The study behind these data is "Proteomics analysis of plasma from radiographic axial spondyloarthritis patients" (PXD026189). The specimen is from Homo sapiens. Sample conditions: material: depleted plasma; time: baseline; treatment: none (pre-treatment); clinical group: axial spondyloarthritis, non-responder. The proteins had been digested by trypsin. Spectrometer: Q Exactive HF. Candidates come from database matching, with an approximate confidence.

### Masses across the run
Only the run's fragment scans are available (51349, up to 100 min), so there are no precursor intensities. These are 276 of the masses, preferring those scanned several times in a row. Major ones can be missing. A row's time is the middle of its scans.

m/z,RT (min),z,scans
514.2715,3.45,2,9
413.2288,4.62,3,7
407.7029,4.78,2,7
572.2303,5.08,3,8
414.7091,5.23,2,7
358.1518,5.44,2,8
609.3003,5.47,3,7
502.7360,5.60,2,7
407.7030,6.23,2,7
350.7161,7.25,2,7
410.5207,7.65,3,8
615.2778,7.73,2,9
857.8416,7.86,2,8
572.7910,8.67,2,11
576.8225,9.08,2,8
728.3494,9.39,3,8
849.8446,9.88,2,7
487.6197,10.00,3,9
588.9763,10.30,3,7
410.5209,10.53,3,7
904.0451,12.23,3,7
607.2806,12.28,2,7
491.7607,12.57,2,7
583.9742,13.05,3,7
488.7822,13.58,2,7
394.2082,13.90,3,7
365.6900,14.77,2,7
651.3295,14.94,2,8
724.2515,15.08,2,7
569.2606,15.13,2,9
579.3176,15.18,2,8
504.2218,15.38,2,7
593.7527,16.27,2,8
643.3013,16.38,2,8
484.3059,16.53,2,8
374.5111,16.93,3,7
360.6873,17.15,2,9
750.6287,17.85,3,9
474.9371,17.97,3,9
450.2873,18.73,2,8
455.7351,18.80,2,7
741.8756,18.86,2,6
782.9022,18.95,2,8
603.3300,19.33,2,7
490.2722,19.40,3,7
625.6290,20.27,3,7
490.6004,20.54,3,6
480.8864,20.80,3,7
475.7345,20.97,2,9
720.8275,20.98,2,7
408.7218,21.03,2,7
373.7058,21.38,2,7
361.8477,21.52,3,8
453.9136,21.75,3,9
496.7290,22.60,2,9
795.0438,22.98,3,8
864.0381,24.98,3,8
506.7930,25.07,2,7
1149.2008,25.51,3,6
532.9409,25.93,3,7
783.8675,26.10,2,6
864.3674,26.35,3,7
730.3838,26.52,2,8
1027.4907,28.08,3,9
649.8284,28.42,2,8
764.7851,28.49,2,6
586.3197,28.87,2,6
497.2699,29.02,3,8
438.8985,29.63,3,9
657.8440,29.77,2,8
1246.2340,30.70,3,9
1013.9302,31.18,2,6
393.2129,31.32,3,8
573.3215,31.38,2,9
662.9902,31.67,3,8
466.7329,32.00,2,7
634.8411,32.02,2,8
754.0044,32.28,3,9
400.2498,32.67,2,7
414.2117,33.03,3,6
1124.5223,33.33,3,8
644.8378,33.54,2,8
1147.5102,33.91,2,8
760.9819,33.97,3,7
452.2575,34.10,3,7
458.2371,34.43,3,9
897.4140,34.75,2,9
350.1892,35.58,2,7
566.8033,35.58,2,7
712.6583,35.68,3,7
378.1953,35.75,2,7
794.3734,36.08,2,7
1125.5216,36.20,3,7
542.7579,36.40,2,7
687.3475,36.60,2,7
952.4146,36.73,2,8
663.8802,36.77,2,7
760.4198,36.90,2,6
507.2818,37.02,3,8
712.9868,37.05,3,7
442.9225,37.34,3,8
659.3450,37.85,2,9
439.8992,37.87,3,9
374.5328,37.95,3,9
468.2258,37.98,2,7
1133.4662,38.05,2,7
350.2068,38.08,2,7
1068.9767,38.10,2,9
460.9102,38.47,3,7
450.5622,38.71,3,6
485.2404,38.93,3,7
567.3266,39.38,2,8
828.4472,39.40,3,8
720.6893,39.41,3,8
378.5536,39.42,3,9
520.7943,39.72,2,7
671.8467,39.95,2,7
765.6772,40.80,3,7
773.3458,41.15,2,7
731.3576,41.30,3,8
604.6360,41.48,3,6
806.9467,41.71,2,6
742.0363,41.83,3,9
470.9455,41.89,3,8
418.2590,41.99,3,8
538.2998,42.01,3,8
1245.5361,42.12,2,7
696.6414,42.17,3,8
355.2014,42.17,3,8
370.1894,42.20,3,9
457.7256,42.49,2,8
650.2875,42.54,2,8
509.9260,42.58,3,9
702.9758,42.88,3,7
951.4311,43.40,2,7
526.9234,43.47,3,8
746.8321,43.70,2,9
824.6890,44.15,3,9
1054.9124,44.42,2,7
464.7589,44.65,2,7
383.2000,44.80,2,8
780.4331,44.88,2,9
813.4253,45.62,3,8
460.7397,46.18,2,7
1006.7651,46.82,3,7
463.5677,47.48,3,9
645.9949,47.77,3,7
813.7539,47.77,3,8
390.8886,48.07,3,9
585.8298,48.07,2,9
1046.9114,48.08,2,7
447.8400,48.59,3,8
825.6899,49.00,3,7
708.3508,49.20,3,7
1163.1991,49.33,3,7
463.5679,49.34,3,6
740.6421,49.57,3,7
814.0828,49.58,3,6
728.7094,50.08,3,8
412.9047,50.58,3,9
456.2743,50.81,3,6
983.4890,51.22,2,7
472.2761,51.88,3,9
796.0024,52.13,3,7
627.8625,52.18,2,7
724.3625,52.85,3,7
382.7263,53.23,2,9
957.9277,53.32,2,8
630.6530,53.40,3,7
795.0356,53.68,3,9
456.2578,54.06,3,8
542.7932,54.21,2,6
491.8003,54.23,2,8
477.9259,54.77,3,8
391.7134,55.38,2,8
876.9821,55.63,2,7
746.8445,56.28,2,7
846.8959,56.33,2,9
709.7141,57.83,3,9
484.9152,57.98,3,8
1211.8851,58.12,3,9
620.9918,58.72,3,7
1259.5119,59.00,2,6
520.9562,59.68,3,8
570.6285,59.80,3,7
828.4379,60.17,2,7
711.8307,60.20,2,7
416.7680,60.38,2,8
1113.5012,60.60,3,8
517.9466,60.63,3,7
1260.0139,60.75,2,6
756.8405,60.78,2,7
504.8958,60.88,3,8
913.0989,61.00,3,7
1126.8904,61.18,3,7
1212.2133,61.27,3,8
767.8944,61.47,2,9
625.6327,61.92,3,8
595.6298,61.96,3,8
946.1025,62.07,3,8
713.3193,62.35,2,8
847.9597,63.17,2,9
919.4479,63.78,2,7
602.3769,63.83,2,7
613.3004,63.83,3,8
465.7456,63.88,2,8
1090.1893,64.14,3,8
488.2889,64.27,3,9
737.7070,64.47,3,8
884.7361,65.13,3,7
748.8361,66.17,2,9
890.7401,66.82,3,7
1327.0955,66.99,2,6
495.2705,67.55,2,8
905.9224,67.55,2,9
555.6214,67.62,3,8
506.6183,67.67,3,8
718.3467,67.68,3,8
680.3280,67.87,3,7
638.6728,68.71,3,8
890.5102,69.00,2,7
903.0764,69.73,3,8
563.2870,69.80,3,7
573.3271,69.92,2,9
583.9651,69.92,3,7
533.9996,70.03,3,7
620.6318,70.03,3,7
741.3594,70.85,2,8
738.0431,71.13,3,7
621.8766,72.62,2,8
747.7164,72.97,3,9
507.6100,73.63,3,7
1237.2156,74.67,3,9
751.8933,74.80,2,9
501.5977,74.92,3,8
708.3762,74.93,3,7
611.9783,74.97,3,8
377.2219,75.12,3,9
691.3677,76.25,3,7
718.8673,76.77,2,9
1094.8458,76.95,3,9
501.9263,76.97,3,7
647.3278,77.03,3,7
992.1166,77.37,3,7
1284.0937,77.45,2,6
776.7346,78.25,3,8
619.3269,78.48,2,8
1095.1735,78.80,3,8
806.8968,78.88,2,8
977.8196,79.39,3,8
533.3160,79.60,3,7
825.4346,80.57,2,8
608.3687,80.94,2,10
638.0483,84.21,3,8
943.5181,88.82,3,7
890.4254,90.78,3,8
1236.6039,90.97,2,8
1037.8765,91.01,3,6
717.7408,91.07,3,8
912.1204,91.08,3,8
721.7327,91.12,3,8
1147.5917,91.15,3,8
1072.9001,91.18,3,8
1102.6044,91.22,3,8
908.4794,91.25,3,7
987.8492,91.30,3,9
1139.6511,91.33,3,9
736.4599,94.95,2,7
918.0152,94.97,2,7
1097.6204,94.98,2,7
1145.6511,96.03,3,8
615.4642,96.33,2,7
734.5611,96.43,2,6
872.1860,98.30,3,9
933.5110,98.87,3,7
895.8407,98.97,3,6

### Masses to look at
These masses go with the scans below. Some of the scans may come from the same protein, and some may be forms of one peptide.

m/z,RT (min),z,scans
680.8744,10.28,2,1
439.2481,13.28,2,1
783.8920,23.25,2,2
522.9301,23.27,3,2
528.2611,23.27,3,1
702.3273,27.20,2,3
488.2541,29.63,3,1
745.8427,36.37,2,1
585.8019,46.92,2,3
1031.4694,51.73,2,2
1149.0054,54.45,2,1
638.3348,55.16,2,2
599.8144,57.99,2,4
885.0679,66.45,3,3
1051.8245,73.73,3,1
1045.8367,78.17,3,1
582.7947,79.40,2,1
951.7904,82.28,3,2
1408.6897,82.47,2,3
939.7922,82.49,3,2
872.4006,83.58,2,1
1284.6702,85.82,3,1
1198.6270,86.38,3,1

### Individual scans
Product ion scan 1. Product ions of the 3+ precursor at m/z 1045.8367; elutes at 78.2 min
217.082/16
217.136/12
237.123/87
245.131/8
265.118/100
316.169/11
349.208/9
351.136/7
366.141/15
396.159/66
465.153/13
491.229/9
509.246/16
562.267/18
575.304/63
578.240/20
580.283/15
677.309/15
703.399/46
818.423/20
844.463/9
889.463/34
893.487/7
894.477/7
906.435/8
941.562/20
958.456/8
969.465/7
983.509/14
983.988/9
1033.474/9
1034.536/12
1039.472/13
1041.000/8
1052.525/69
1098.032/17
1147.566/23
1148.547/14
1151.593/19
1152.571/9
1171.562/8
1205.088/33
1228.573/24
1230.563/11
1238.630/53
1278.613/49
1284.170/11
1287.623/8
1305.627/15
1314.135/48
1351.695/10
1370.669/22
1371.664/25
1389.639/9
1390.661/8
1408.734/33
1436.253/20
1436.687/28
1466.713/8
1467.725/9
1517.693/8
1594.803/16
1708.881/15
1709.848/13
Assignments: 217.136 -> int(ML-CO) | 237.123 -> a2+ | 245.131 -> int(ML) | 265.118 -> b2+ | 316.169 -> int(MLA) | 349.208 -> y3+ | 396.159 -> b3+ | 491.229 -> b4-H2O+ | 509.246 -> b4+ | 562.267 -> b5-H2O+ | 575.304 -> y5+ | 580.283 -> b5+ | 703.399 -> y6+ | 818.423 -> y7+ | 889.463 -> y8+ | 983.509 -> y17++ | 1033.474 -> b18-H2O++ | 1041.000 -> y18++ | 1052.525 -> y9+ | 1098.032 -> y19++ | 1147.566 -> y20++ | 1151.593 -> y10+ | 1205.088 -> y21++ | 1238.630 -> y11+ | 1278.613 -> y22++ | 1305.627 -> y23-NH3++ | 1314.135 -> y23++ | 1351.695 -> y12+ | 1370.669 -> y24++ | 1408.734 -> y13+ | 1594.803 -> y14+
Top hit: TYMLAFDVNDEKNWGLSVYADKPETTK
Posterior probability: 0.99

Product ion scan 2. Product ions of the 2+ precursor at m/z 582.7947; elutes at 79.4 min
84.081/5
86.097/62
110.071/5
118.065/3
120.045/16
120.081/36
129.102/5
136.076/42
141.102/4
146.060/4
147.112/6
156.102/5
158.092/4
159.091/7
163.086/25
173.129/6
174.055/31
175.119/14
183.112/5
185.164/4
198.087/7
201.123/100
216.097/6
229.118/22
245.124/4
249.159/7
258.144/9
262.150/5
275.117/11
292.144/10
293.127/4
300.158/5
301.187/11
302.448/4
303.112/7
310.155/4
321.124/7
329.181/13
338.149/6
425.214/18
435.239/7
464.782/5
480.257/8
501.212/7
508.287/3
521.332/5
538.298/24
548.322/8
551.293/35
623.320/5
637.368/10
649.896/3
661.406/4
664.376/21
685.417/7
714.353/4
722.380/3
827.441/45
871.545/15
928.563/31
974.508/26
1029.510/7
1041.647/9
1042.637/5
Assignments: 86.097 -> imm L/I | 120.081 -> imm F | 136.076 -> imm Y | 158.092 -> y1-NH3+ | 159.091 -> imm W | 163.086 -> a1+ | 175.119 -> y1+ | 310.155 -> a2+ | 338.149 -> b2+ | 480.257 -> y4+ | 501.212 -> b3+ | 551.293 -> y5+ | 664.376 -> y6+ | 827.441 -> y7+ | 974.508 -> y8+
Top hit: W(+3.99)FYIASAFR
Posterior probability: 0.90

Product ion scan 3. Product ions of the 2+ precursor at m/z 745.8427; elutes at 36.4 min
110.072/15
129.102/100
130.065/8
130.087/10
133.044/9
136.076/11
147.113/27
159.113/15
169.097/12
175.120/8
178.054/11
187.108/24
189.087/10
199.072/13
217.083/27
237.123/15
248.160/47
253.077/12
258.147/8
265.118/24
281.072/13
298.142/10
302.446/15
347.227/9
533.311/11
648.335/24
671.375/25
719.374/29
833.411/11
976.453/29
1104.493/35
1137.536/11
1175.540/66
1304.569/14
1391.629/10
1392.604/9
Assignments: 129.102 -> y1-H2O+ | 130.087 -> y1-NH3+ | 147.113 -> y1+ | 159.113 -> a2+ | 169.097 -> b2-H2O+ | 187.108 -> b2+ | 189.087 -> int(SE-CO) | 199.072 -> int(SE-H2O) | 217.083 -> int(SE) | 248.160 -> y2+ | 298.142 -> b3-H2O+ | 347.227 -> y3+ | 533.311 -> y4+ | 648.335 -> y5+ | 719.374 -> y6+ | 833.411 -> y7+ | 1104.493 -> y10+ | 1175.540 -> y11+ | 1304.569 -> y12+ | 1391.629 -> y13+
Top hit: VSEAD(-18.01)SSNADWVTK
Posterior probability: 0.45
Close rivals: VSEADSS(-18.01)NADWVTK (confidence 0.20); VSEADS(-18.01)SNADWVTK (confidence 0.20)
Too few site-determining ions to place the modification firmly.

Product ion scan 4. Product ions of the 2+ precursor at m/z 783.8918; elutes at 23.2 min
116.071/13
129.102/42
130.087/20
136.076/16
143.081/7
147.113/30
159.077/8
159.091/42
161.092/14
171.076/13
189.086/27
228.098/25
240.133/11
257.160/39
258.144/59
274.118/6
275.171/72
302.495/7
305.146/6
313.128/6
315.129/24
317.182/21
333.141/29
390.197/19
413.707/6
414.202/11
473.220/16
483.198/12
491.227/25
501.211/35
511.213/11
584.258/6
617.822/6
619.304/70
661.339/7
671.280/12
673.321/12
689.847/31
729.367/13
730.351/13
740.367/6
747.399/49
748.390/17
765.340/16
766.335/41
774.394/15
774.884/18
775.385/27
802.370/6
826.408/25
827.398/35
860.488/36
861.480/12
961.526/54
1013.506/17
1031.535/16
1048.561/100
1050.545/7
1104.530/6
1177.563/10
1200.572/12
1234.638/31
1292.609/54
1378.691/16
Assignments: 129.102 -> y1-H2O+ | 130.087 -> y1-NH3+ | 147.113 -> y1+ | 159.077 -> int(TG) | 159.091 -> imm W | 161.092 -> a2+ | 171.076 -> b2-H2O+ | 189.086 -> b2+ | 228.098 -> b3-H2O+ | 257.160 -> y2-H2O+ | 258.144 -> y2-NH3+ | 274.118 -> int(SW) | 275.171 -> y2+ | 305.146 -> a4+ | 315.129 -> b4-H2O+ | 333.141 -> b4+ | 390.197 -> y3+ | 501.211 -> b5-H2O+ | 617.822 -> y10++ | 619.304 -> y5+ | 661.339 -> y11++ | 689.847 -> y12++ | 740.367 -> y13++ | 747.399 -> y6+ | 774.884 -> precursor-H2O++ | 775.385 -> precursor-H2O++ 13C | 802.370 -> b8-H2O+ | 860.488 -> y7+ | 961.526 -> y8+ | 1048.561 -> y9+ | 1234.638 -> y10+ | 1292.609 -> b12+ | 1378.691 -> y12+
Top hit: STGSWSTLKTQDQK
Posterior probability: 0.99

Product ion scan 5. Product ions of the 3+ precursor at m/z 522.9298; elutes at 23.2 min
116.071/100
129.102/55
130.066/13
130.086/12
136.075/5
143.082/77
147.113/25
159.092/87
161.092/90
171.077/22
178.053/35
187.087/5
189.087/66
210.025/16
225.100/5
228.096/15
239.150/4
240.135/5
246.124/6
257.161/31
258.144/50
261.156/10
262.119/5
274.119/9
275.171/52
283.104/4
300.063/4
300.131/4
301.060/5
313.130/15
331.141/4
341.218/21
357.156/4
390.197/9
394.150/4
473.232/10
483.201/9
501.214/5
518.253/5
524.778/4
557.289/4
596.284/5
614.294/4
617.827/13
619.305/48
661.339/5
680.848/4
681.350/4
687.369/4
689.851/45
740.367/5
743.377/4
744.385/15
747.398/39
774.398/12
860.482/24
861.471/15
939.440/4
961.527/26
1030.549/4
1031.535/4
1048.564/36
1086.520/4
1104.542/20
Same neutral mass as scan 4, at another charge and at about the same time. Shared peaks include scan 4's y6+, y7+, y8+, y9+, y10++, y11++, y12++ and y13++.
Assignments: 129.102 -> y1-H2O+ | 130.086 -> y1-NH3+ | 147.113 -> y1+ | 159.092 -> imm W | 161.092 -> a2+ | 171.077 -> b2-H2O+ | 187.087 -> y3-NH3++ | 189.087 -> b2+ | 228.096 -> b3-H2O+ | 246.124 -> int(SW-CO) | 257.161 -> y2-H2O+ | 258.144 -> y2-NH3+ | 274.119 -> int(SW) | 275.171 -> y2+ | 313.130 -> int(GSW-H2O) | 331.141 -> int(GSW) | 390.197 -> y3+ | 473.232 -> int(KTQD) | 501.214 -> b5-H2O+ | 518.253 -> y4+ | 524.778 -> y9++ | 617.827 -> y10++ | 619.305 -> y5+ | 661.339 -> y11++ | 680.848 -> y12-H2O++ | 681.350 -> y12-H2O++ 13C | 689.851 -> y12++ | 740.367 -> y13++ | 747.398 -> y6+ | 860.482 -> y7+ | 961.527 -> y8+ | 1030.549 -> y9-H2O+ | 1048.564 -> y9+
Top hit: STGSWSTLKTQDQK
Posterior probability: 0.99

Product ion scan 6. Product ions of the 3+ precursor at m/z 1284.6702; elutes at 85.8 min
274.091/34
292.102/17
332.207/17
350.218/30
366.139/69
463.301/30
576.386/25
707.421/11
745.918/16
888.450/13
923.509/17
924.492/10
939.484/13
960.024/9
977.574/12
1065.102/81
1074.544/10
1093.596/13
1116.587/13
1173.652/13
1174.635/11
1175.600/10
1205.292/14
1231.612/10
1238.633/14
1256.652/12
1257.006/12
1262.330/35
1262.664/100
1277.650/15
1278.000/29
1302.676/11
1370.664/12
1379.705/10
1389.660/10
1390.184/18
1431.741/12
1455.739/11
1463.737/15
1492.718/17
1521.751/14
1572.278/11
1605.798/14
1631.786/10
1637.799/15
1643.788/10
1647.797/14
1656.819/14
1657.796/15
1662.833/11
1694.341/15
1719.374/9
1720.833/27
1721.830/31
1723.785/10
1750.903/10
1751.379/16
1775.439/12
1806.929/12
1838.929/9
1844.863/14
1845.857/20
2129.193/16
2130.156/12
Assignments: 332.207 -> b3-H2O+ | 350.218 -> b3+ | 463.301 -> b4+ | 576.386 -> b5+ | 707.421 -> b6+ | 745.918 -> y12++ | 923.509 -> b8+ | 960.024 -> y16++ | 977.574 -> y8+ | 1065.102 -> y18++ | 1093.596 -> b10+ | 1205.292 -> y32+++ | 1262.664 -> precursor-CH4SO+++ | 1278.000 -> precursor-H2O+++ | 1370.664 -> y24-NH3++ | 1379.705 -> b25++ | 1455.739 -> y26-NH3++ | 1492.718 -> b13+ | 1521.751 -> y27++ | 1572.278 -> y28++ | 1605.798 -> y29-CH4SO++ | 1637.799 -> y29++ | 1657.796 -> b16-CH4SO+ | 1694.341 -> y30++ | 1750.903 -> y31++ | 2129.193 -> y18+
Top hit: HVIILMTDGLHN(+0.98)M(+15.99)GGDPITVIDEIRDLLYIGKDR via the M+2 peak
Posterior probability: 0.90

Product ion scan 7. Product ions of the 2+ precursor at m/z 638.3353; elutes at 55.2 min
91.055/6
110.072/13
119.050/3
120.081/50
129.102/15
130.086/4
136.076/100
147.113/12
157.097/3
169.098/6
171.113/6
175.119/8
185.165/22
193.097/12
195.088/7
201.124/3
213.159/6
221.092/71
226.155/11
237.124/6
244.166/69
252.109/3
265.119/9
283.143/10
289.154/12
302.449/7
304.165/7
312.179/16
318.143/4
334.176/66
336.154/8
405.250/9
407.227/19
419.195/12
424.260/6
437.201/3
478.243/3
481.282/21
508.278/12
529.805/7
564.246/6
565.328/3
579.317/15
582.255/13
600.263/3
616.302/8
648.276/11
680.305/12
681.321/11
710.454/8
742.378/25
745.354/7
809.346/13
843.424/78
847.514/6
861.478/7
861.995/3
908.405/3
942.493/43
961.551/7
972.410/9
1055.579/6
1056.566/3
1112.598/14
Assignments: 129.102 -> y1-H2O+ | 130.086 -> y1-NH3+ | 136.076 -> imm Y | 147.113 -> y1+ | 171.113 -> int(GL) | 185.165 -> int(LV-CO) | 193.097 -> a2+ | 201.124 -> int(VT) | 213.159 -> int(LV) | 221.092 -> b2+ | 226.155 -> y2-H2O+ | 237.124 -> int(TY-CO) | 244.166 -> y2+ | 265.119 -> int(TY) | 318.143 -> int(TYA-H2O) | 334.176 -> b3+ | 336.154 -> int(TYA) | 407.227 -> y3+ | 437.201 -> int(TYAT) | 508.278 -> y4+ | 579.317 -> y5+ | 742.378 -> y6+ | 843.424 -> y7+ | 942.493 -> y8+ | 1055.579 -> y9+ | 1112.598 -> y10+
Top hit: YGLVTYATYPK
Posterior probability: 0.99

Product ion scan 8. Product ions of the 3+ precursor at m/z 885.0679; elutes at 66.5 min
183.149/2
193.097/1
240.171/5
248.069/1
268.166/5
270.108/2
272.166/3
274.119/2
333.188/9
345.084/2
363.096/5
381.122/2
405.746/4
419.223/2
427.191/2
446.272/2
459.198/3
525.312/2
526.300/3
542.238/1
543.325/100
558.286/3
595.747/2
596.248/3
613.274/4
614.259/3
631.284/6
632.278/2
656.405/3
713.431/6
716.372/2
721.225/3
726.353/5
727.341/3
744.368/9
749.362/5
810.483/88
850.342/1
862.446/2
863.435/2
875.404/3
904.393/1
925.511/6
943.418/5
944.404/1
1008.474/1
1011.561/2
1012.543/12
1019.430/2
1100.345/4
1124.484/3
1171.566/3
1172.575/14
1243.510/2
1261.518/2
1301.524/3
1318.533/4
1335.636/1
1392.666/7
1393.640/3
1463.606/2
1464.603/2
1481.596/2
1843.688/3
Assignments: 248.069 -> int(C(+57.02)S) | 268.166 -> int(PGI) | 270.108 -> int(N(+0.98)PG) | 272.166 -> y5++ | 274.119 -> b2+ | 333.188 -> y3+ | 345.084 -> int(C(+57.02)SN(+0.98)-H2O) | 363.096 -> int(C(+57.02)SN(+0.98)) | 381.122 -> int(GYC(+57.02)) | 405.746 -> y8++ | 446.272 -> y4+ | 459.198 -> b4+ | 525.312 -> y5-H2O+ | 526.300 -> y5-NH3+ | 542.238 -> b5-H2O+ | 543.325 -> y5+ | 613.274 -> b6-H2O+ | 614.259 -> b6-NH3+ | 631.284 -> b6+ | 656.405 -> y6+ | 713.431 -> y7+ | 716.372 -> a7+ | 726.353 -> b7-H2O+ | 727.341 -> b7-NH3+ | 744.368 -> b7+ | 810.483 -> y8+ | 875.404 -> y17++ | 904.393 -> b8+ | 925.511 -> y9+ | 1012.543 -> y10+ | 1019.430 -> b9+ | 1172.575 -> y11+ | 1243.510 -> b12-H2O+ | 1261.518 -> b12+ | 1301.524 -> b13-NH3+ | 1335.636 -> y12+ | 1392.666 -> y13+ | 1463.606 -> b14-H2O+ | 1464.603 -> b14-H2O+ 13C | 1481.596 -> b14+ | 1843.688 -> b17+
Top hit: WSGQTAIC(+57.02)DNGAGYC(+57.02)SN(+0.98)PGIPIGTR
Posterior probability: 0.99

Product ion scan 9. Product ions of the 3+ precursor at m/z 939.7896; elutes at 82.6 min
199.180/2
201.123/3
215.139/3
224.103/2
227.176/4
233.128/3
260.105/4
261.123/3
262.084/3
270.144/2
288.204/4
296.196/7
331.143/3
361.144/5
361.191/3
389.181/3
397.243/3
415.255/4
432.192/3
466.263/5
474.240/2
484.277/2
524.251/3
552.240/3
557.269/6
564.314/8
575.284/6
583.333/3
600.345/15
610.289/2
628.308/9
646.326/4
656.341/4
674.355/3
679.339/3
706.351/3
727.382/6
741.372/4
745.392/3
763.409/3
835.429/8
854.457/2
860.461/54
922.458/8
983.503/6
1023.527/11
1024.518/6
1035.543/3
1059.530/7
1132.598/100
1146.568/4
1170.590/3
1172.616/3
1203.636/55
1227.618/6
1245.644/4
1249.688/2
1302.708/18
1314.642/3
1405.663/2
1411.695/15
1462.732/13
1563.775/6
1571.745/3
Assignments: 199.180 -> a2+ | 227.176 -> b2+ | 389.181 -> int(PSGF) | 466.263 -> b4-H2O+ | 484.277 -> b4+ | 600.345 -> y5+ | 706.351 -> y12++ | 741.372 -> b7+ | 745.392 -> y6-H2O+ | 763.409 -> y6+ | 854.457 -> b8+ | 860.461 -> y7+ | 983.503 -> b9+ | 1023.527 -> y8+ | 1146.568 -> b10+ | 1170.590 -> y9+ | 1227.618 -> y10+ | 1245.644 -> b11+ | 1314.642 -> y11+ | 1405.663 -> b12+ | 1411.695 -> y12+ | 1571.745 -> y13+
Top hit: LLQEGQ(+0.98)ALEYVC(+57.02)PSGFYPYPVQTR via the M+1 peak
Posterior probability: 0.90

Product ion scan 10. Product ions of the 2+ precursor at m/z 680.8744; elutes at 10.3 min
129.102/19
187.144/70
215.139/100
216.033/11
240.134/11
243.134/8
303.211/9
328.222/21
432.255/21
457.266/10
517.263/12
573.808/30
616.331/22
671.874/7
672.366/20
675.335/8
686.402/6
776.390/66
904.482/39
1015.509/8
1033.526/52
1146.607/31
Assignments: 129.102 -> y1-H2O+ | 187.144 -> a2+ | 215.139 -> b2+ | 243.134 -> int(IE) | 303.211 -> y2+ | 328.222 -> b3+ | 432.255 -> y3+ | 457.266 -> b4+ | 517.263 -> y8++ | 573.808 -> y9++ | 671.874 -> precursor-H2O++ | 672.366 -> precursor-NH3++ | 675.335 -> y5+ | 686.402 -> b6+ | 776.390 -> y6+ | 904.482 -> y7+ | 1015.509 -> y8-H2O+ | 1033.526 -> y8+ | 1146.607 -> y9+
Top hit: TLIEKTNEERK
Posterior probability: 0.99

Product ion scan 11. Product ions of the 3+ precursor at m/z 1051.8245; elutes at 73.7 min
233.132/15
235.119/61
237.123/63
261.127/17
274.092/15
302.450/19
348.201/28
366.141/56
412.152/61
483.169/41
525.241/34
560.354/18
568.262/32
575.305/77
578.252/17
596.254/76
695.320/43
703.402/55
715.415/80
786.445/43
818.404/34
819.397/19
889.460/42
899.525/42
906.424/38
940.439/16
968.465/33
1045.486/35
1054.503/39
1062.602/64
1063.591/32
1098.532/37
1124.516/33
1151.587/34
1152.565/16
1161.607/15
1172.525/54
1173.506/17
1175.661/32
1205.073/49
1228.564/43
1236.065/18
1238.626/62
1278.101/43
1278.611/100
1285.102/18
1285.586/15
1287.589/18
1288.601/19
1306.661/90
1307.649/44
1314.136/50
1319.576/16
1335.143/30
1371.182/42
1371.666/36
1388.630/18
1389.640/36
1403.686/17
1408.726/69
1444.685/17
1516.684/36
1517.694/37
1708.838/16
Assignments: 237.123 -> a2+ | 412.152 -> b3+ | 525.241 -> b4+ | 575.305 -> y5+ | 703.402 -> y6+ | 889.460 -> y8+ | 1045.486 -> precursor-H2O+++ | 1098.532 -> y19++ | 1151.587 -> y10+ | 1238.626 -> y11+ | 1371.182 -> y24++ | 1408.726 -> y13+ | 1444.685 -> y25++ | 1517.694 -> y26-NH3++ | 1708.838 -> y15+
Top hit: TYM(+15.99)LAFDVN(+0.98)DEKNWGLSVYADKPETTK via the M+1 peak
Posterior probability: 0.65
Close rivals: TYM(+15.99)LAFDVNDEKN(+0.98)WGLSVYADKPETTK via the M+1 peak (confidence 0.15); TYM(+15.99)LAFDVN(+0.98)DEKN(+0.98)WGLSVYADKPETTK (confidence 0.05)
The 1 Da shift has two readings: isotope or deamidation.

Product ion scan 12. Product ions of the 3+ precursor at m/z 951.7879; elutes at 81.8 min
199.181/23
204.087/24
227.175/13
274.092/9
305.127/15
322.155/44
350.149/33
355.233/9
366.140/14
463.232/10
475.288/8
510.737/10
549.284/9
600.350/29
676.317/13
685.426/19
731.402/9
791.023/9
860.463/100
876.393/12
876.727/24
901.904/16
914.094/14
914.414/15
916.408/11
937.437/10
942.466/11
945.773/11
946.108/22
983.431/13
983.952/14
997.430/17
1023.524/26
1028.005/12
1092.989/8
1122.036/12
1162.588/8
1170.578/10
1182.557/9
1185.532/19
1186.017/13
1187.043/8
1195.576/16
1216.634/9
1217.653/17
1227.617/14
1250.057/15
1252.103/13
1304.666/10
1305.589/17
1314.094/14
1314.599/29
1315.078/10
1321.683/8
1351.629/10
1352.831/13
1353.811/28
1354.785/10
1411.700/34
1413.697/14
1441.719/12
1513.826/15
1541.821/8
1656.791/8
Assignments: 199.181 -> a2+ | 227.175 -> b2+ | 355.233 -> b3+ | 600.350 -> y5+ | 860.463 -> y7+ | 876.393 -> y22+++ | 876.727 -> y22+++ 13C | 945.773 -> precursor-H2O+++ | 946.108 -> precursor-NH3+++ | 1023.524 -> y8+ | 1092.989 -> y18++ | 1185.532 -> y20++ | 1227.617 -> y10+ | 1250.057 -> y21++ | 1314.094 -> y22++ | 1314.599 -> y22++ 13C | 1411.700 -> y12+
Top hit: LLQEGQALEYVC(+57.02)PSGFYPYPVQTR and a potassium ion in place of a proton (+37.956 Da), position not fixed by the fragments
Posterior probability: 0.25
Close rivals: WYLFGMGNEVDVHAAFFHGQALTNK via the M+1 peak (confidence 0.15)
More than one sequence is compatible with the scan.

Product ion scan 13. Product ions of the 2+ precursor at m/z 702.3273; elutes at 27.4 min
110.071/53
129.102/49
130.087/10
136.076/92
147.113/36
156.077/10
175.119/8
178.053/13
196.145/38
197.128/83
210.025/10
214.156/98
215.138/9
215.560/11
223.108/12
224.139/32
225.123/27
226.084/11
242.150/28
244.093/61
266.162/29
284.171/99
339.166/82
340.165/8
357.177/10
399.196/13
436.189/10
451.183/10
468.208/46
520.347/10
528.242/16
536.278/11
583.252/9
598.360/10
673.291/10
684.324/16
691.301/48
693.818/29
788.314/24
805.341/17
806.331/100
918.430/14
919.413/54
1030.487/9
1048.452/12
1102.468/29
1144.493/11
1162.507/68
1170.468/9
Assignments: 110.071 -> imm H | 129.102 -> y1-H2O+ | 130.087 -> y1-NH3+ | 136.076 -> imm Y | 147.113 -> y1+ | 214.156 -> a2+ | 224.139 -> b2-H2O+ | 225.123 -> b2-NH3+ | 226.084 -> int(NE-H2O) | 242.150 -> b2+ | 244.093 -> int(NE) | 266.162 -> y2-H2O+ | 284.171 -> y2+ | 339.166 -> b3-NH3+ | 357.177 -> int(LNE) | 399.196 -> y3+ | 468.208 -> b4-NH3+ | 528.242 -> y4+ | 673.291 -> y5-H2O+ | 691.301 -> y5+ | 693.818 -> precursor-NH3++ | 788.314 -> y6-H2O+ | 806.331 -> y6+ | 919.413 -> y7+ | 1048.452 -> y8+ | 1102.468 -> b9-H2O+ | 1144.493 -> y9-H2O+ | 1162.507 -> y9+
Top hit: QLNEIN(+0.98)YEDHK
Posterior probability: 0.85
Close rivals: QLN(+0.98)EINYEDHK (confidence 0.15)
Too few site-determining ions to place the modification firmly.

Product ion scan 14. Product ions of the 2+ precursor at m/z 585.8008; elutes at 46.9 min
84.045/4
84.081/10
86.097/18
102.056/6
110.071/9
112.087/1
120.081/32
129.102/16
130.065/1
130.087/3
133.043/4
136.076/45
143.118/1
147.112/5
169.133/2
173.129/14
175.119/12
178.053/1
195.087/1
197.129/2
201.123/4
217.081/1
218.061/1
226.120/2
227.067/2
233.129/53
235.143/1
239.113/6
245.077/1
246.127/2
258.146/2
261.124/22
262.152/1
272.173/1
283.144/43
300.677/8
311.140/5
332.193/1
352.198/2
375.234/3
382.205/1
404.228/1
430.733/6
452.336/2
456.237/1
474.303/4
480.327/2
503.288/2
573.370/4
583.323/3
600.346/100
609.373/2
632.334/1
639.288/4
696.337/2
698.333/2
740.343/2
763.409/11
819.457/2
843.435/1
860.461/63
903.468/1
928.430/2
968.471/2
Assignments: 84.045 -> imm Q-NH3 | 112.087 -> imm R-NH3 | 120.081 -> imm F | 136.076 -> imm Y | 169.133 -> int(PV-CO) | 175.119 -> y1+ | 197.129 -> int(PV) | 233.129 -> int(YP-CO) | 261.124 -> int(YP) | 283.144 -> a2+ | 300.677 -> y5++ | 311.140 -> b2+ | 382.205 -> y6++ | 404.228 -> y3+ | 430.733 -> y7++ | 503.288 -> y4+ | 583.323 -> y5-NH3+ | 600.346 -> y5+ | 763.409 -> y6+ | 843.435 -> y7-NH3+ | 860.461 -> y7+
Top hit: FYPYPVQTR
Posterior probability: 0.99

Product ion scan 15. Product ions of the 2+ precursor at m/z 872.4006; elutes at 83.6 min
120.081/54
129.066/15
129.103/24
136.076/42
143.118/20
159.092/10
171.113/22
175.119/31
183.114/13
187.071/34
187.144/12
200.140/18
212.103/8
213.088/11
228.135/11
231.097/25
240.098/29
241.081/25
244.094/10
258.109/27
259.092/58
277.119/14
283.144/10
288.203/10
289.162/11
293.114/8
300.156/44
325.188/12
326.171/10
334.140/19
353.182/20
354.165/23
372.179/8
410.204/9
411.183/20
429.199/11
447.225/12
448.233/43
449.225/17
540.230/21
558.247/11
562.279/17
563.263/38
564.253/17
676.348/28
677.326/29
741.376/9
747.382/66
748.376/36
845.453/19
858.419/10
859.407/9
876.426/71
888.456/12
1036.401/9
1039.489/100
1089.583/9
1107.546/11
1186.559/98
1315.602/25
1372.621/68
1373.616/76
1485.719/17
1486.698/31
Assignments: 120.081 -> imm F | 136.076 -> imm Y | 143.118 -> int(LG-CO) | 171.113 -> int(LG) | 175.119 -> y1+ | 187.071 -> int(GE) | 231.097 -> a2+ | 241.081 -> b2-H2O+ | 259.092 -> b2+ | 277.119 -> int(EF) | 288.203 -> y2+ | 293.114 -> int(YE) | 300.156 -> int(Q(+0.98)LG) | 334.140 -> int(GEF) | 354.165 -> b3-H2O+ | 372.179 -> b3+ | 411.183 -> b4-H2O+ | 429.199 -> b4+ | 447.225 -> int(LGEF) | 448.233 -> y3+ | 540.230 -> b5-H2O+ | 558.247 -> b5+ | 563.263 -> y4+ | 676.348 -> y5+ | 747.382 -> y6+ | 858.419 -> y7-H2O+ | 859.407 -> y7-NH3+ | 876.426 -> y7+ | 1039.489 -> y8+ | 1186.559 -> y9+ | 1315.602 -> y10+ | 1372.621 -> y11+ | 1373.616 -> y11+ 13C | 1485.719 -> y12+
Top hit: EQ(+0.98)LGEFYEALDC(+57.02)LR
Posterior probability: 0.80

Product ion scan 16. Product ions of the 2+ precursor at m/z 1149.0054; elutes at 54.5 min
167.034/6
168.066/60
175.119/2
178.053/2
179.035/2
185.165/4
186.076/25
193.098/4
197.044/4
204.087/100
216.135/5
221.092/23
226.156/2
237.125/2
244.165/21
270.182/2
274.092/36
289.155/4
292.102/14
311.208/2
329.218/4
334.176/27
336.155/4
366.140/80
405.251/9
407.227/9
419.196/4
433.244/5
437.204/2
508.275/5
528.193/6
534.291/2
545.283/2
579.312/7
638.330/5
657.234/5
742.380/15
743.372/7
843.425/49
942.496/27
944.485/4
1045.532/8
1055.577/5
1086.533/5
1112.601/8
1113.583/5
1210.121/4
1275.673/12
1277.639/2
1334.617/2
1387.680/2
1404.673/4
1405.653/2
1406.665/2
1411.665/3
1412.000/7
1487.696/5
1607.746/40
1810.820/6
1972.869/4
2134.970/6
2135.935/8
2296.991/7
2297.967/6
Assignments: 168.066 -> HexNAc-2H2O oxonium | 186.076 -> HexNAc-H2O oxonium | 193.098 -> a2+ | 204.087 -> HexNAc oxonium | 221.092 -> b2+ | 226.156 -> y2-H2O+ | 244.165 -> y2+ | 270.182 -> int(GLV) | 274.092 -> NeuAc-H2O oxonium | 292.102 -> NeuAc oxonium | 334.176 -> b3+ | 336.155 -> int(TYA) | 366.140 -> HexHexNAc oxonium | 405.251 -> a4+ | 407.227 -> y3+ | 433.244 -> b4+ | 437.204 -> int(TYAT) | 508.275 -> y4+ | 528.193 -> Hex2HexNAc oxonium | 534.291 -> b5+ | 579.312 -> y5+ | 638.330 -> Y0++ | 657.234 -> HexHexNAcNeuAc oxonium | 742.380 -> y6+ | 843.425 -> y7+ | 942.496 -> y8+ | 1055.577 -> y9+ | 1112.601 -> y10+ | 1275.673 -> Y0+
Top hit: YGLVTYATYPK with O-linked sugar of composition HexNAc2Hex2NeuAc1 (+1021.360 Da); the site is not settled
Posterior probability: 0.90

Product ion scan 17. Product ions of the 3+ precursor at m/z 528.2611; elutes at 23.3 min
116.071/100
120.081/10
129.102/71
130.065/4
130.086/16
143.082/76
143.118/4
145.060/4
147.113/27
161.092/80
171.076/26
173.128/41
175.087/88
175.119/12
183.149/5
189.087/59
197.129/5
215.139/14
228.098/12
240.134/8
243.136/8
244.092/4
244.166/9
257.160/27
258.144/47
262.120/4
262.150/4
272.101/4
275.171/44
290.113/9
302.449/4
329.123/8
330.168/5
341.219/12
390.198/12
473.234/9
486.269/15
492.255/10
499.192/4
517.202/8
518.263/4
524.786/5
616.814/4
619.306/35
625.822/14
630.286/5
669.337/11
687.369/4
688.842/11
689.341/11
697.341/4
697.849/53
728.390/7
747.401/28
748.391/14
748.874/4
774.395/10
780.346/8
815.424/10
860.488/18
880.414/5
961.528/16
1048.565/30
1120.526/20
Compared with scan 4, the neutral mass is about 15.99 Da heavier. Recurring here: that scan's y1+, y2+, y3+, y5+, y6+, y7+, y8+ and y9+. Moved by the same mass, divided by the ion's charge: that scan's y10++ to 625.822, y11++ to 669.337, y12++ to 697.849.
Assignments: 129.102 -> y1-H2O+ | 130.086 -> y1-NH3+ | 145.060 -> int(GS) | 147.113 -> y1+ | 161.092 -> a2+ | 171.076 -> b2-H2O+ | 189.087 -> b2+ | 197.129 -> int(TL-H2O) | 215.139 -> int(TL) | 228.098 -> b3-H2O+ | 244.092 -> int(QD) | 257.160 -> y2-H2O+ | 258.144 -> y2-NH3+ | 262.120 -> int(SW(+15.99)-CO) | 272.101 -> int(SW(+15.99)-H2O) | 275.171 -> y2+ | 290.113 -> int(SW(+15.99)) | 390.198 -> y3+ | 473.234 -> int(KTQD) | 517.202 -> b5-H2O+ | 518.263 -> y4+ | 524.786 -> y9++ | 616.814 -> y10-H2O++ | 619.306 -> y5+ | 625.822 -> y10++ | 669.337 -> y11++ | 688.842 -> y12-H2O++ | 689.341 -> y12-NH3++ | 697.849 -> y12++ | 747.401 -> y6+ | 860.488 -> y7+ | 961.528 -> y8+ | 1048.565 -> y9+
Top hit: STGSW(+15.99)STLKTQDQK
Posterior probability: 0.90

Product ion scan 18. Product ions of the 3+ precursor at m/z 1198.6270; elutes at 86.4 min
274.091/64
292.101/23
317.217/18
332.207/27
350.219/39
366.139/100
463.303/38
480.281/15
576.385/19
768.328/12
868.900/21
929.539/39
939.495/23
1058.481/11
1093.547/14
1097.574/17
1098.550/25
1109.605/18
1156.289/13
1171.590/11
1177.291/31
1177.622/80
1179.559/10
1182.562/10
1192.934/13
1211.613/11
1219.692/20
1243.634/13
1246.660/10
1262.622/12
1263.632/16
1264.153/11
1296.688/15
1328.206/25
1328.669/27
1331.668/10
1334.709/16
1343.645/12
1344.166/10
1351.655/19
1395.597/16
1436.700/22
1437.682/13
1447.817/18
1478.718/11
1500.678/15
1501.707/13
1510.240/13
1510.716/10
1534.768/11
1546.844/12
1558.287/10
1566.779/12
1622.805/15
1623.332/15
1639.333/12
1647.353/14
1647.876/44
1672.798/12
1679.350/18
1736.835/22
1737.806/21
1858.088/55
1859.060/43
Assignments: 317.217 -> y3+ | 332.207 -> b3-H2O+ | 350.219 -> b3+ | 463.303 -> b4+ | 480.281 -> y4+ | 576.385 -> b5+ | 868.900 -> b16++ | 929.539 -> y16++ | 939.495 -> b8+ | 1109.605 -> b10+ | 1177.291 -> precursor-CH4SO+++ | 1177.622 -> precursor-CH4SO+++ 13C | 1179.559 -> b22-NH3++ | 1192.934 -> precursor-NH3+++ | 1219.692 -> y10+ | 1246.660 -> b11+ | 1328.206 -> y24++ | 1334.709 -> y11+ | 1447.817 -> y12+ | 1622.805 -> y29++ | 1639.333 -> b29++ | 1679.350 -> y30++ | 1736.835 -> b16+ | 1858.088 -> y16+
Top hit: HVIILM(+15.99)TDGLHNM(+15.99)GGDPITVIDEIRDLLYIGK
Posterior probability: 0.90

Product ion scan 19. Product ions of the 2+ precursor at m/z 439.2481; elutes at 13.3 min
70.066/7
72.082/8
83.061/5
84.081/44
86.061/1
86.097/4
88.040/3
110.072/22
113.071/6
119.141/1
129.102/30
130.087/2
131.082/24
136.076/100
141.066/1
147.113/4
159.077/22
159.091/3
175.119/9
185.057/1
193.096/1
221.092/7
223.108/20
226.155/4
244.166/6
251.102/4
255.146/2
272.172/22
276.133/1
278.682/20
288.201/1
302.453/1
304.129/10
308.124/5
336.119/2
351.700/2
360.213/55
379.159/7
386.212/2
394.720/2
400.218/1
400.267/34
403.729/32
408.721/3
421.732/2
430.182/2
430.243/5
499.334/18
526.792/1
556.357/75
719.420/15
Assignments: 70.066 -> imm P | 72.082 -> imm V | 84.081 -> imm K-NH3 | 131.082 -> a2+ | 136.076 -> imm Y | 141.066 -> b2-H2O+ | 159.077 -> b2+ | 175.119 -> y1+ | 193.096 -> int(YG-CO) | 221.092 -> int(YG) | 223.108 -> int(SY-CO) | 226.155 -> int(KP) | 251.102 -> int(SY) | 255.146 -> y2-NH3+ | 272.172 -> y2+ | 278.682 -> y5++ | 304.129 -> b3-H2O+ | 308.124 -> int(SYG) | 351.700 -> y6-NH3++ | 360.213 -> y6++ | 379.159 -> b4+ | 394.720 -> y7-H2O++ | 400.267 -> y3+ | 403.729 -> y7++ | 430.243 -> precursor-H2O++ | 499.334 -> y4+ | 556.357 -> y5+ | 719.420 -> y6+
Top hit: ASYGVKPR
Posterior probability: 0.99

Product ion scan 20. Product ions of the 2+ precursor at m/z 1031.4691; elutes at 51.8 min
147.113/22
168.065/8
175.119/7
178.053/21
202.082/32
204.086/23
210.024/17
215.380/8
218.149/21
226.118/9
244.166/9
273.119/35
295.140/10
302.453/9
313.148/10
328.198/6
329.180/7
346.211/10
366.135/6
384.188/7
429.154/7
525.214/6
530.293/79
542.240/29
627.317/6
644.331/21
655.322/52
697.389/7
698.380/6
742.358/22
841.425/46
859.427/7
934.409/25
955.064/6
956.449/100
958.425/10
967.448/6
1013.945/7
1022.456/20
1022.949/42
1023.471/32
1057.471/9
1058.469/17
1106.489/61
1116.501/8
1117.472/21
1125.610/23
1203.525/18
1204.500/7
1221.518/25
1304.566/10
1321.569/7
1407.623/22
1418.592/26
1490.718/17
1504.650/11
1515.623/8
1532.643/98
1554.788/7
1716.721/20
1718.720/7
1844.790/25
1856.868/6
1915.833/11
Assignments: 147.113 -> y1+ | 218.149 -> y2+ | 295.140 -> int(PSQ-H2O) | 313.148 -> int(PSQ) | 328.198 -> y3-H2O+ | 329.180 -> y3-NH3+ | 346.211 -> y3+ | 384.188 -> int(PSQA) | 429.154 -> b3+ | 525.214 -> b4-NH3+ | 530.293 -> y5+ | 542.240 -> b4+ | 627.317 -> y6-NH3+ | 644.331 -> y6+ | 655.322 -> b5+ | 742.358 -> b6+ | 841.425 -> b7+ | 859.427 -> y8+ | 956.449 -> b8+ | 958.425 -> b17++ | 1022.456 -> precursor-H2O++ | 1022.949 -> precursor-NH3++ | 1106.489 -> y10+ | 1116.501 -> b9+ | 1203.525 -> b10+ | 1204.500 -> y11-NH3+ | 1221.518 -> y11+ | 1304.566 -> b11+ | 1407.623 -> y13+ | 1418.592 -> b12+ | 1504.650 -> a13+ | 1515.623 -> b13-NH3+ | 1532.643 -> b13+ | 1716.721 -> b15+ | 1844.790 -> b16+ | 1915.833 -> b17+
Top hit: C(+39.99)REILSVDC(+57.02)STNNPSQAK
Posterior probability: 0.70

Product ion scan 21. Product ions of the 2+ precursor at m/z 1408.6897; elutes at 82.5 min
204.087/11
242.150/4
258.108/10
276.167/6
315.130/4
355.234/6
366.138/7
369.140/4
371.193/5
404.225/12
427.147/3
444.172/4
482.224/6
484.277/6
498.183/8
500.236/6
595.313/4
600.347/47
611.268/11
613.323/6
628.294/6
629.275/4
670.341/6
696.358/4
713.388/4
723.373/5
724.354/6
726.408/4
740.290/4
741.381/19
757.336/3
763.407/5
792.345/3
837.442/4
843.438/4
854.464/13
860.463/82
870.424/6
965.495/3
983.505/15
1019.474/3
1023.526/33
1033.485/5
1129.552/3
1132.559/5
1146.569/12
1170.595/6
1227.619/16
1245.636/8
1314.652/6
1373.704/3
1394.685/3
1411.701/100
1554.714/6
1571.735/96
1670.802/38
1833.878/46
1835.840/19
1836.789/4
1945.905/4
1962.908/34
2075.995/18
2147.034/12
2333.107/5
Relative to scan 14, this peptide measures about 1645.78 Da heavier. Recurring here: scan 14's y3+, y5+, y6+ and y7+.
Assignments: 242.150 -> int(LQ) | 258.108 -> int(QE) | 276.167 -> y2+ | 315.130 -> int(QEG) | 355.234 -> b3+ | 371.193 -> int(LQE) | 404.225 -> y3+ | 444.172 -> int(QEGQ(+0.98)) | 484.277 -> b4+ | 600.347 -> y5+ | 670.341 -> b6+ | 713.388 -> a7+ | 723.373 -> b7-H2O+ | 724.354 -> b7-NH3+ | 741.381 -> b7+ | 763.407 -> y6+ | 837.442 -> b8-NH3+ | 843.438 -> y7-NH3+ | 854.464 -> b8+ | 860.463 -> y7+ | 965.495 -> b9-H2O+ | 983.505 -> b9+ | 1023.526 -> y8+ | 1129.552 -> b10-NH3+ | 1146.569 -> b10+ | 1170.595 -> y9+ | 1227.619 -> y10+ | 1245.636 -> b11+ | 1314.652 -> y11+ | 1394.685 -> y12-NH3+ | 1411.701 -> y12+ | 1554.714 -> y13-NH3+ | 1571.735 -> y13+ | 1670.802 -> y14+ | 1833.878 -> y15+ | 1962.908 -> y16+ | 2075.995 -> y17+ | 2147.034 -> y18+ | 2333.107 -> y20+
Top hit: LLQEGQ(+0.98)ALEYVC(+57.02)PSGFYPYPVQTR
Posterior probability: 0.95

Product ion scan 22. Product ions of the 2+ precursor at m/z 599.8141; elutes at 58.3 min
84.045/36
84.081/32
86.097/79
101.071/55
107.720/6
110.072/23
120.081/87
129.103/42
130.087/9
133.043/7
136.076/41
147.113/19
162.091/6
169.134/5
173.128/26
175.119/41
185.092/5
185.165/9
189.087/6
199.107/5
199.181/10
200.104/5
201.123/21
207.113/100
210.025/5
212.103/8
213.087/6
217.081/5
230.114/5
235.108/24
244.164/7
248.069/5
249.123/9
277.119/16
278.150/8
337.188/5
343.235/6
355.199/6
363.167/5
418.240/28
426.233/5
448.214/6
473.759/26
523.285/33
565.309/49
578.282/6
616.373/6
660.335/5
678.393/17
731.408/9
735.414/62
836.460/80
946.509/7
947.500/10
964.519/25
Assignments: 84.045 -> imm Q-NH3 | 86.097 -> imm L/I | 101.071 -> imm Q | 120.081 -> imm F | 175.119 -> y1+ | 207.113 -> a2+ | 212.103 -> int(QT-H2O) | 230.114 -> int(QT) | 235.108 -> b2+ | 249.123 -> int(FT) | 363.167 -> b3+ | 418.240 -> y4+ | 473.759 -> y9-H2O++ | 565.309 -> y5+ | 678.393 -> y6+ | 735.414 -> y7+ | 836.460 -> y8+ | 946.509 -> y9-H2O+ | 947.500 -> y9-NH3+ | 964.519 -> y9+
Top hit: SFQTGLFTAAR
Posterior probability: 0.99

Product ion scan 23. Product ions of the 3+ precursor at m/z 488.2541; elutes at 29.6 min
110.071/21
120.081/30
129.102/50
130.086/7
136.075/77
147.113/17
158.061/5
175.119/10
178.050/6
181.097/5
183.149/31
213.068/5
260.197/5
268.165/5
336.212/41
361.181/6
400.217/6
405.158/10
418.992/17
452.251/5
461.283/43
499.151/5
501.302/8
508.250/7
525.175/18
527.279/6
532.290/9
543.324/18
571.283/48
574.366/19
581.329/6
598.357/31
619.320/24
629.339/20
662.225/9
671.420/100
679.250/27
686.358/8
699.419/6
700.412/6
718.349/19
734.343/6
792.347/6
Assignments: 129.102 -> y1-H2O+ | 130.086 -> y1-NH3+ | 136.075 -> imm Y | 147.113 -> y1+ | 268.165 -> int(PGI) | 336.212 -> y6++ | 461.283 -> y4+ | 525.175 -> b4+ | 574.366 -> y5+ | 662.225 -> b6-NH3+ | 671.420 -> y6+ | 679.250 -> b6+
Top hit: YC(+57.02)SNPGIPIGTRK
Posterior probability: 0.99

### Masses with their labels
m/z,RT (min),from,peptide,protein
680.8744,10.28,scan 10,TLIEKTNEERK,CLU
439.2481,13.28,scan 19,ASYGVKPR,CFB
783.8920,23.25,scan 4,STGSWSTLKTQDQK,CFB
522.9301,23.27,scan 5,STGSWSTLKTQDQK,CFB
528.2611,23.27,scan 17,STGSW(+15.99)STLKTQDQK,CFB
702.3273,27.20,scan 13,QLNEIN(+0.98)YEDHK (site uncertain),CFB
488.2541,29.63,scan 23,YC(+57.02)SNPGIPIGTRK,CFB
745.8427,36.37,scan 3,VSEAD(-18.01)SSNADWVTK (site uncertain),CFB
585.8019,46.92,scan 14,FYPYPVQTR,CFB
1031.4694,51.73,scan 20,C(+39.99)REILSVDC(+57.02)STNNPSQAK (uncertain),"CLU, if the peptide is right"
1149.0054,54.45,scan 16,"YGLVTYATYPK, carrying O-linked sugar of composition HexNAc2Hex2NeuAc1 (+1021.360 Da) at an undetermined site",CFB
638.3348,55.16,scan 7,YGLVTYATYPK,CFB
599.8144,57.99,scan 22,SFQTGLFTAAR,PROS1
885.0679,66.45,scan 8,WSGQTAIC(+57.02)DNGAGYC(+57.02)SN(+0.98)PGIPIGTR,CFB
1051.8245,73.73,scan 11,TYM(+15.99)LAFDVN(+0.98)DEKNWGLSVYADKPETTK via the M+1 peak (uncertain),ORM1
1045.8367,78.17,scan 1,TYMLAFDVNDEKNWGLSVYADKPETTK,ORM1
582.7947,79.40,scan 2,W(+3.99)FYIASAFR,ORM1 (or a close relative)
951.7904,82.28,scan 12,LLQEGQALEYVC(+57.02)PSGFYPYPVQTR with a potassium ion in place of a proton (+37.956 Da) (unlocalised) (only a guess),"CFB, if the peptide is right"
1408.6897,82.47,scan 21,LLQEGQ(+0.98)ALEYVC(+57.02)PSGFYPYPVQTR,CFB
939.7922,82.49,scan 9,LLQEGQ(+0.98)ALEYVC(+57.02)PSGFYPYPVQTR via the M+1 peak,CFB
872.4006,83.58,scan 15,EQ(+0.98)LGEFYEALDC(+57.02)LR (uncertain),"ORM1, if the peptide is right"
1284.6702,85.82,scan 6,HVIILMTDGLHN(+0.98)M(+15.99)GGDPITVIDEIRDLLYIGKDR via the M+2 peak,CFB
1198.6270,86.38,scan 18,HVIILM(+15.99)TDGLHNM(+15.99)GGDPITVIDEIRDLLYIGK,CFB

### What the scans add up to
- Scans 1, 2 and 11: 2 peptides of Alpha-1-acid glycoprotein 1 (ORM1, P02763). These scans cover residues 43-51 and 127-153 of its 201 residues. 1 of the peptides could also come from a close relative. Scan 15 may belong here too.
- Scans 3, 4, 5, 6, 7, 8, 9, 13, 14, 16, 17, 18, 19, 21 and 23: 11 peptides of Complement factor B (CFB, P00751). These scans cover residues 51-74, 78-91, 151-176, 301-319, 324-348 and 382-415 of its 764 residues. Scan 12 may belong here too.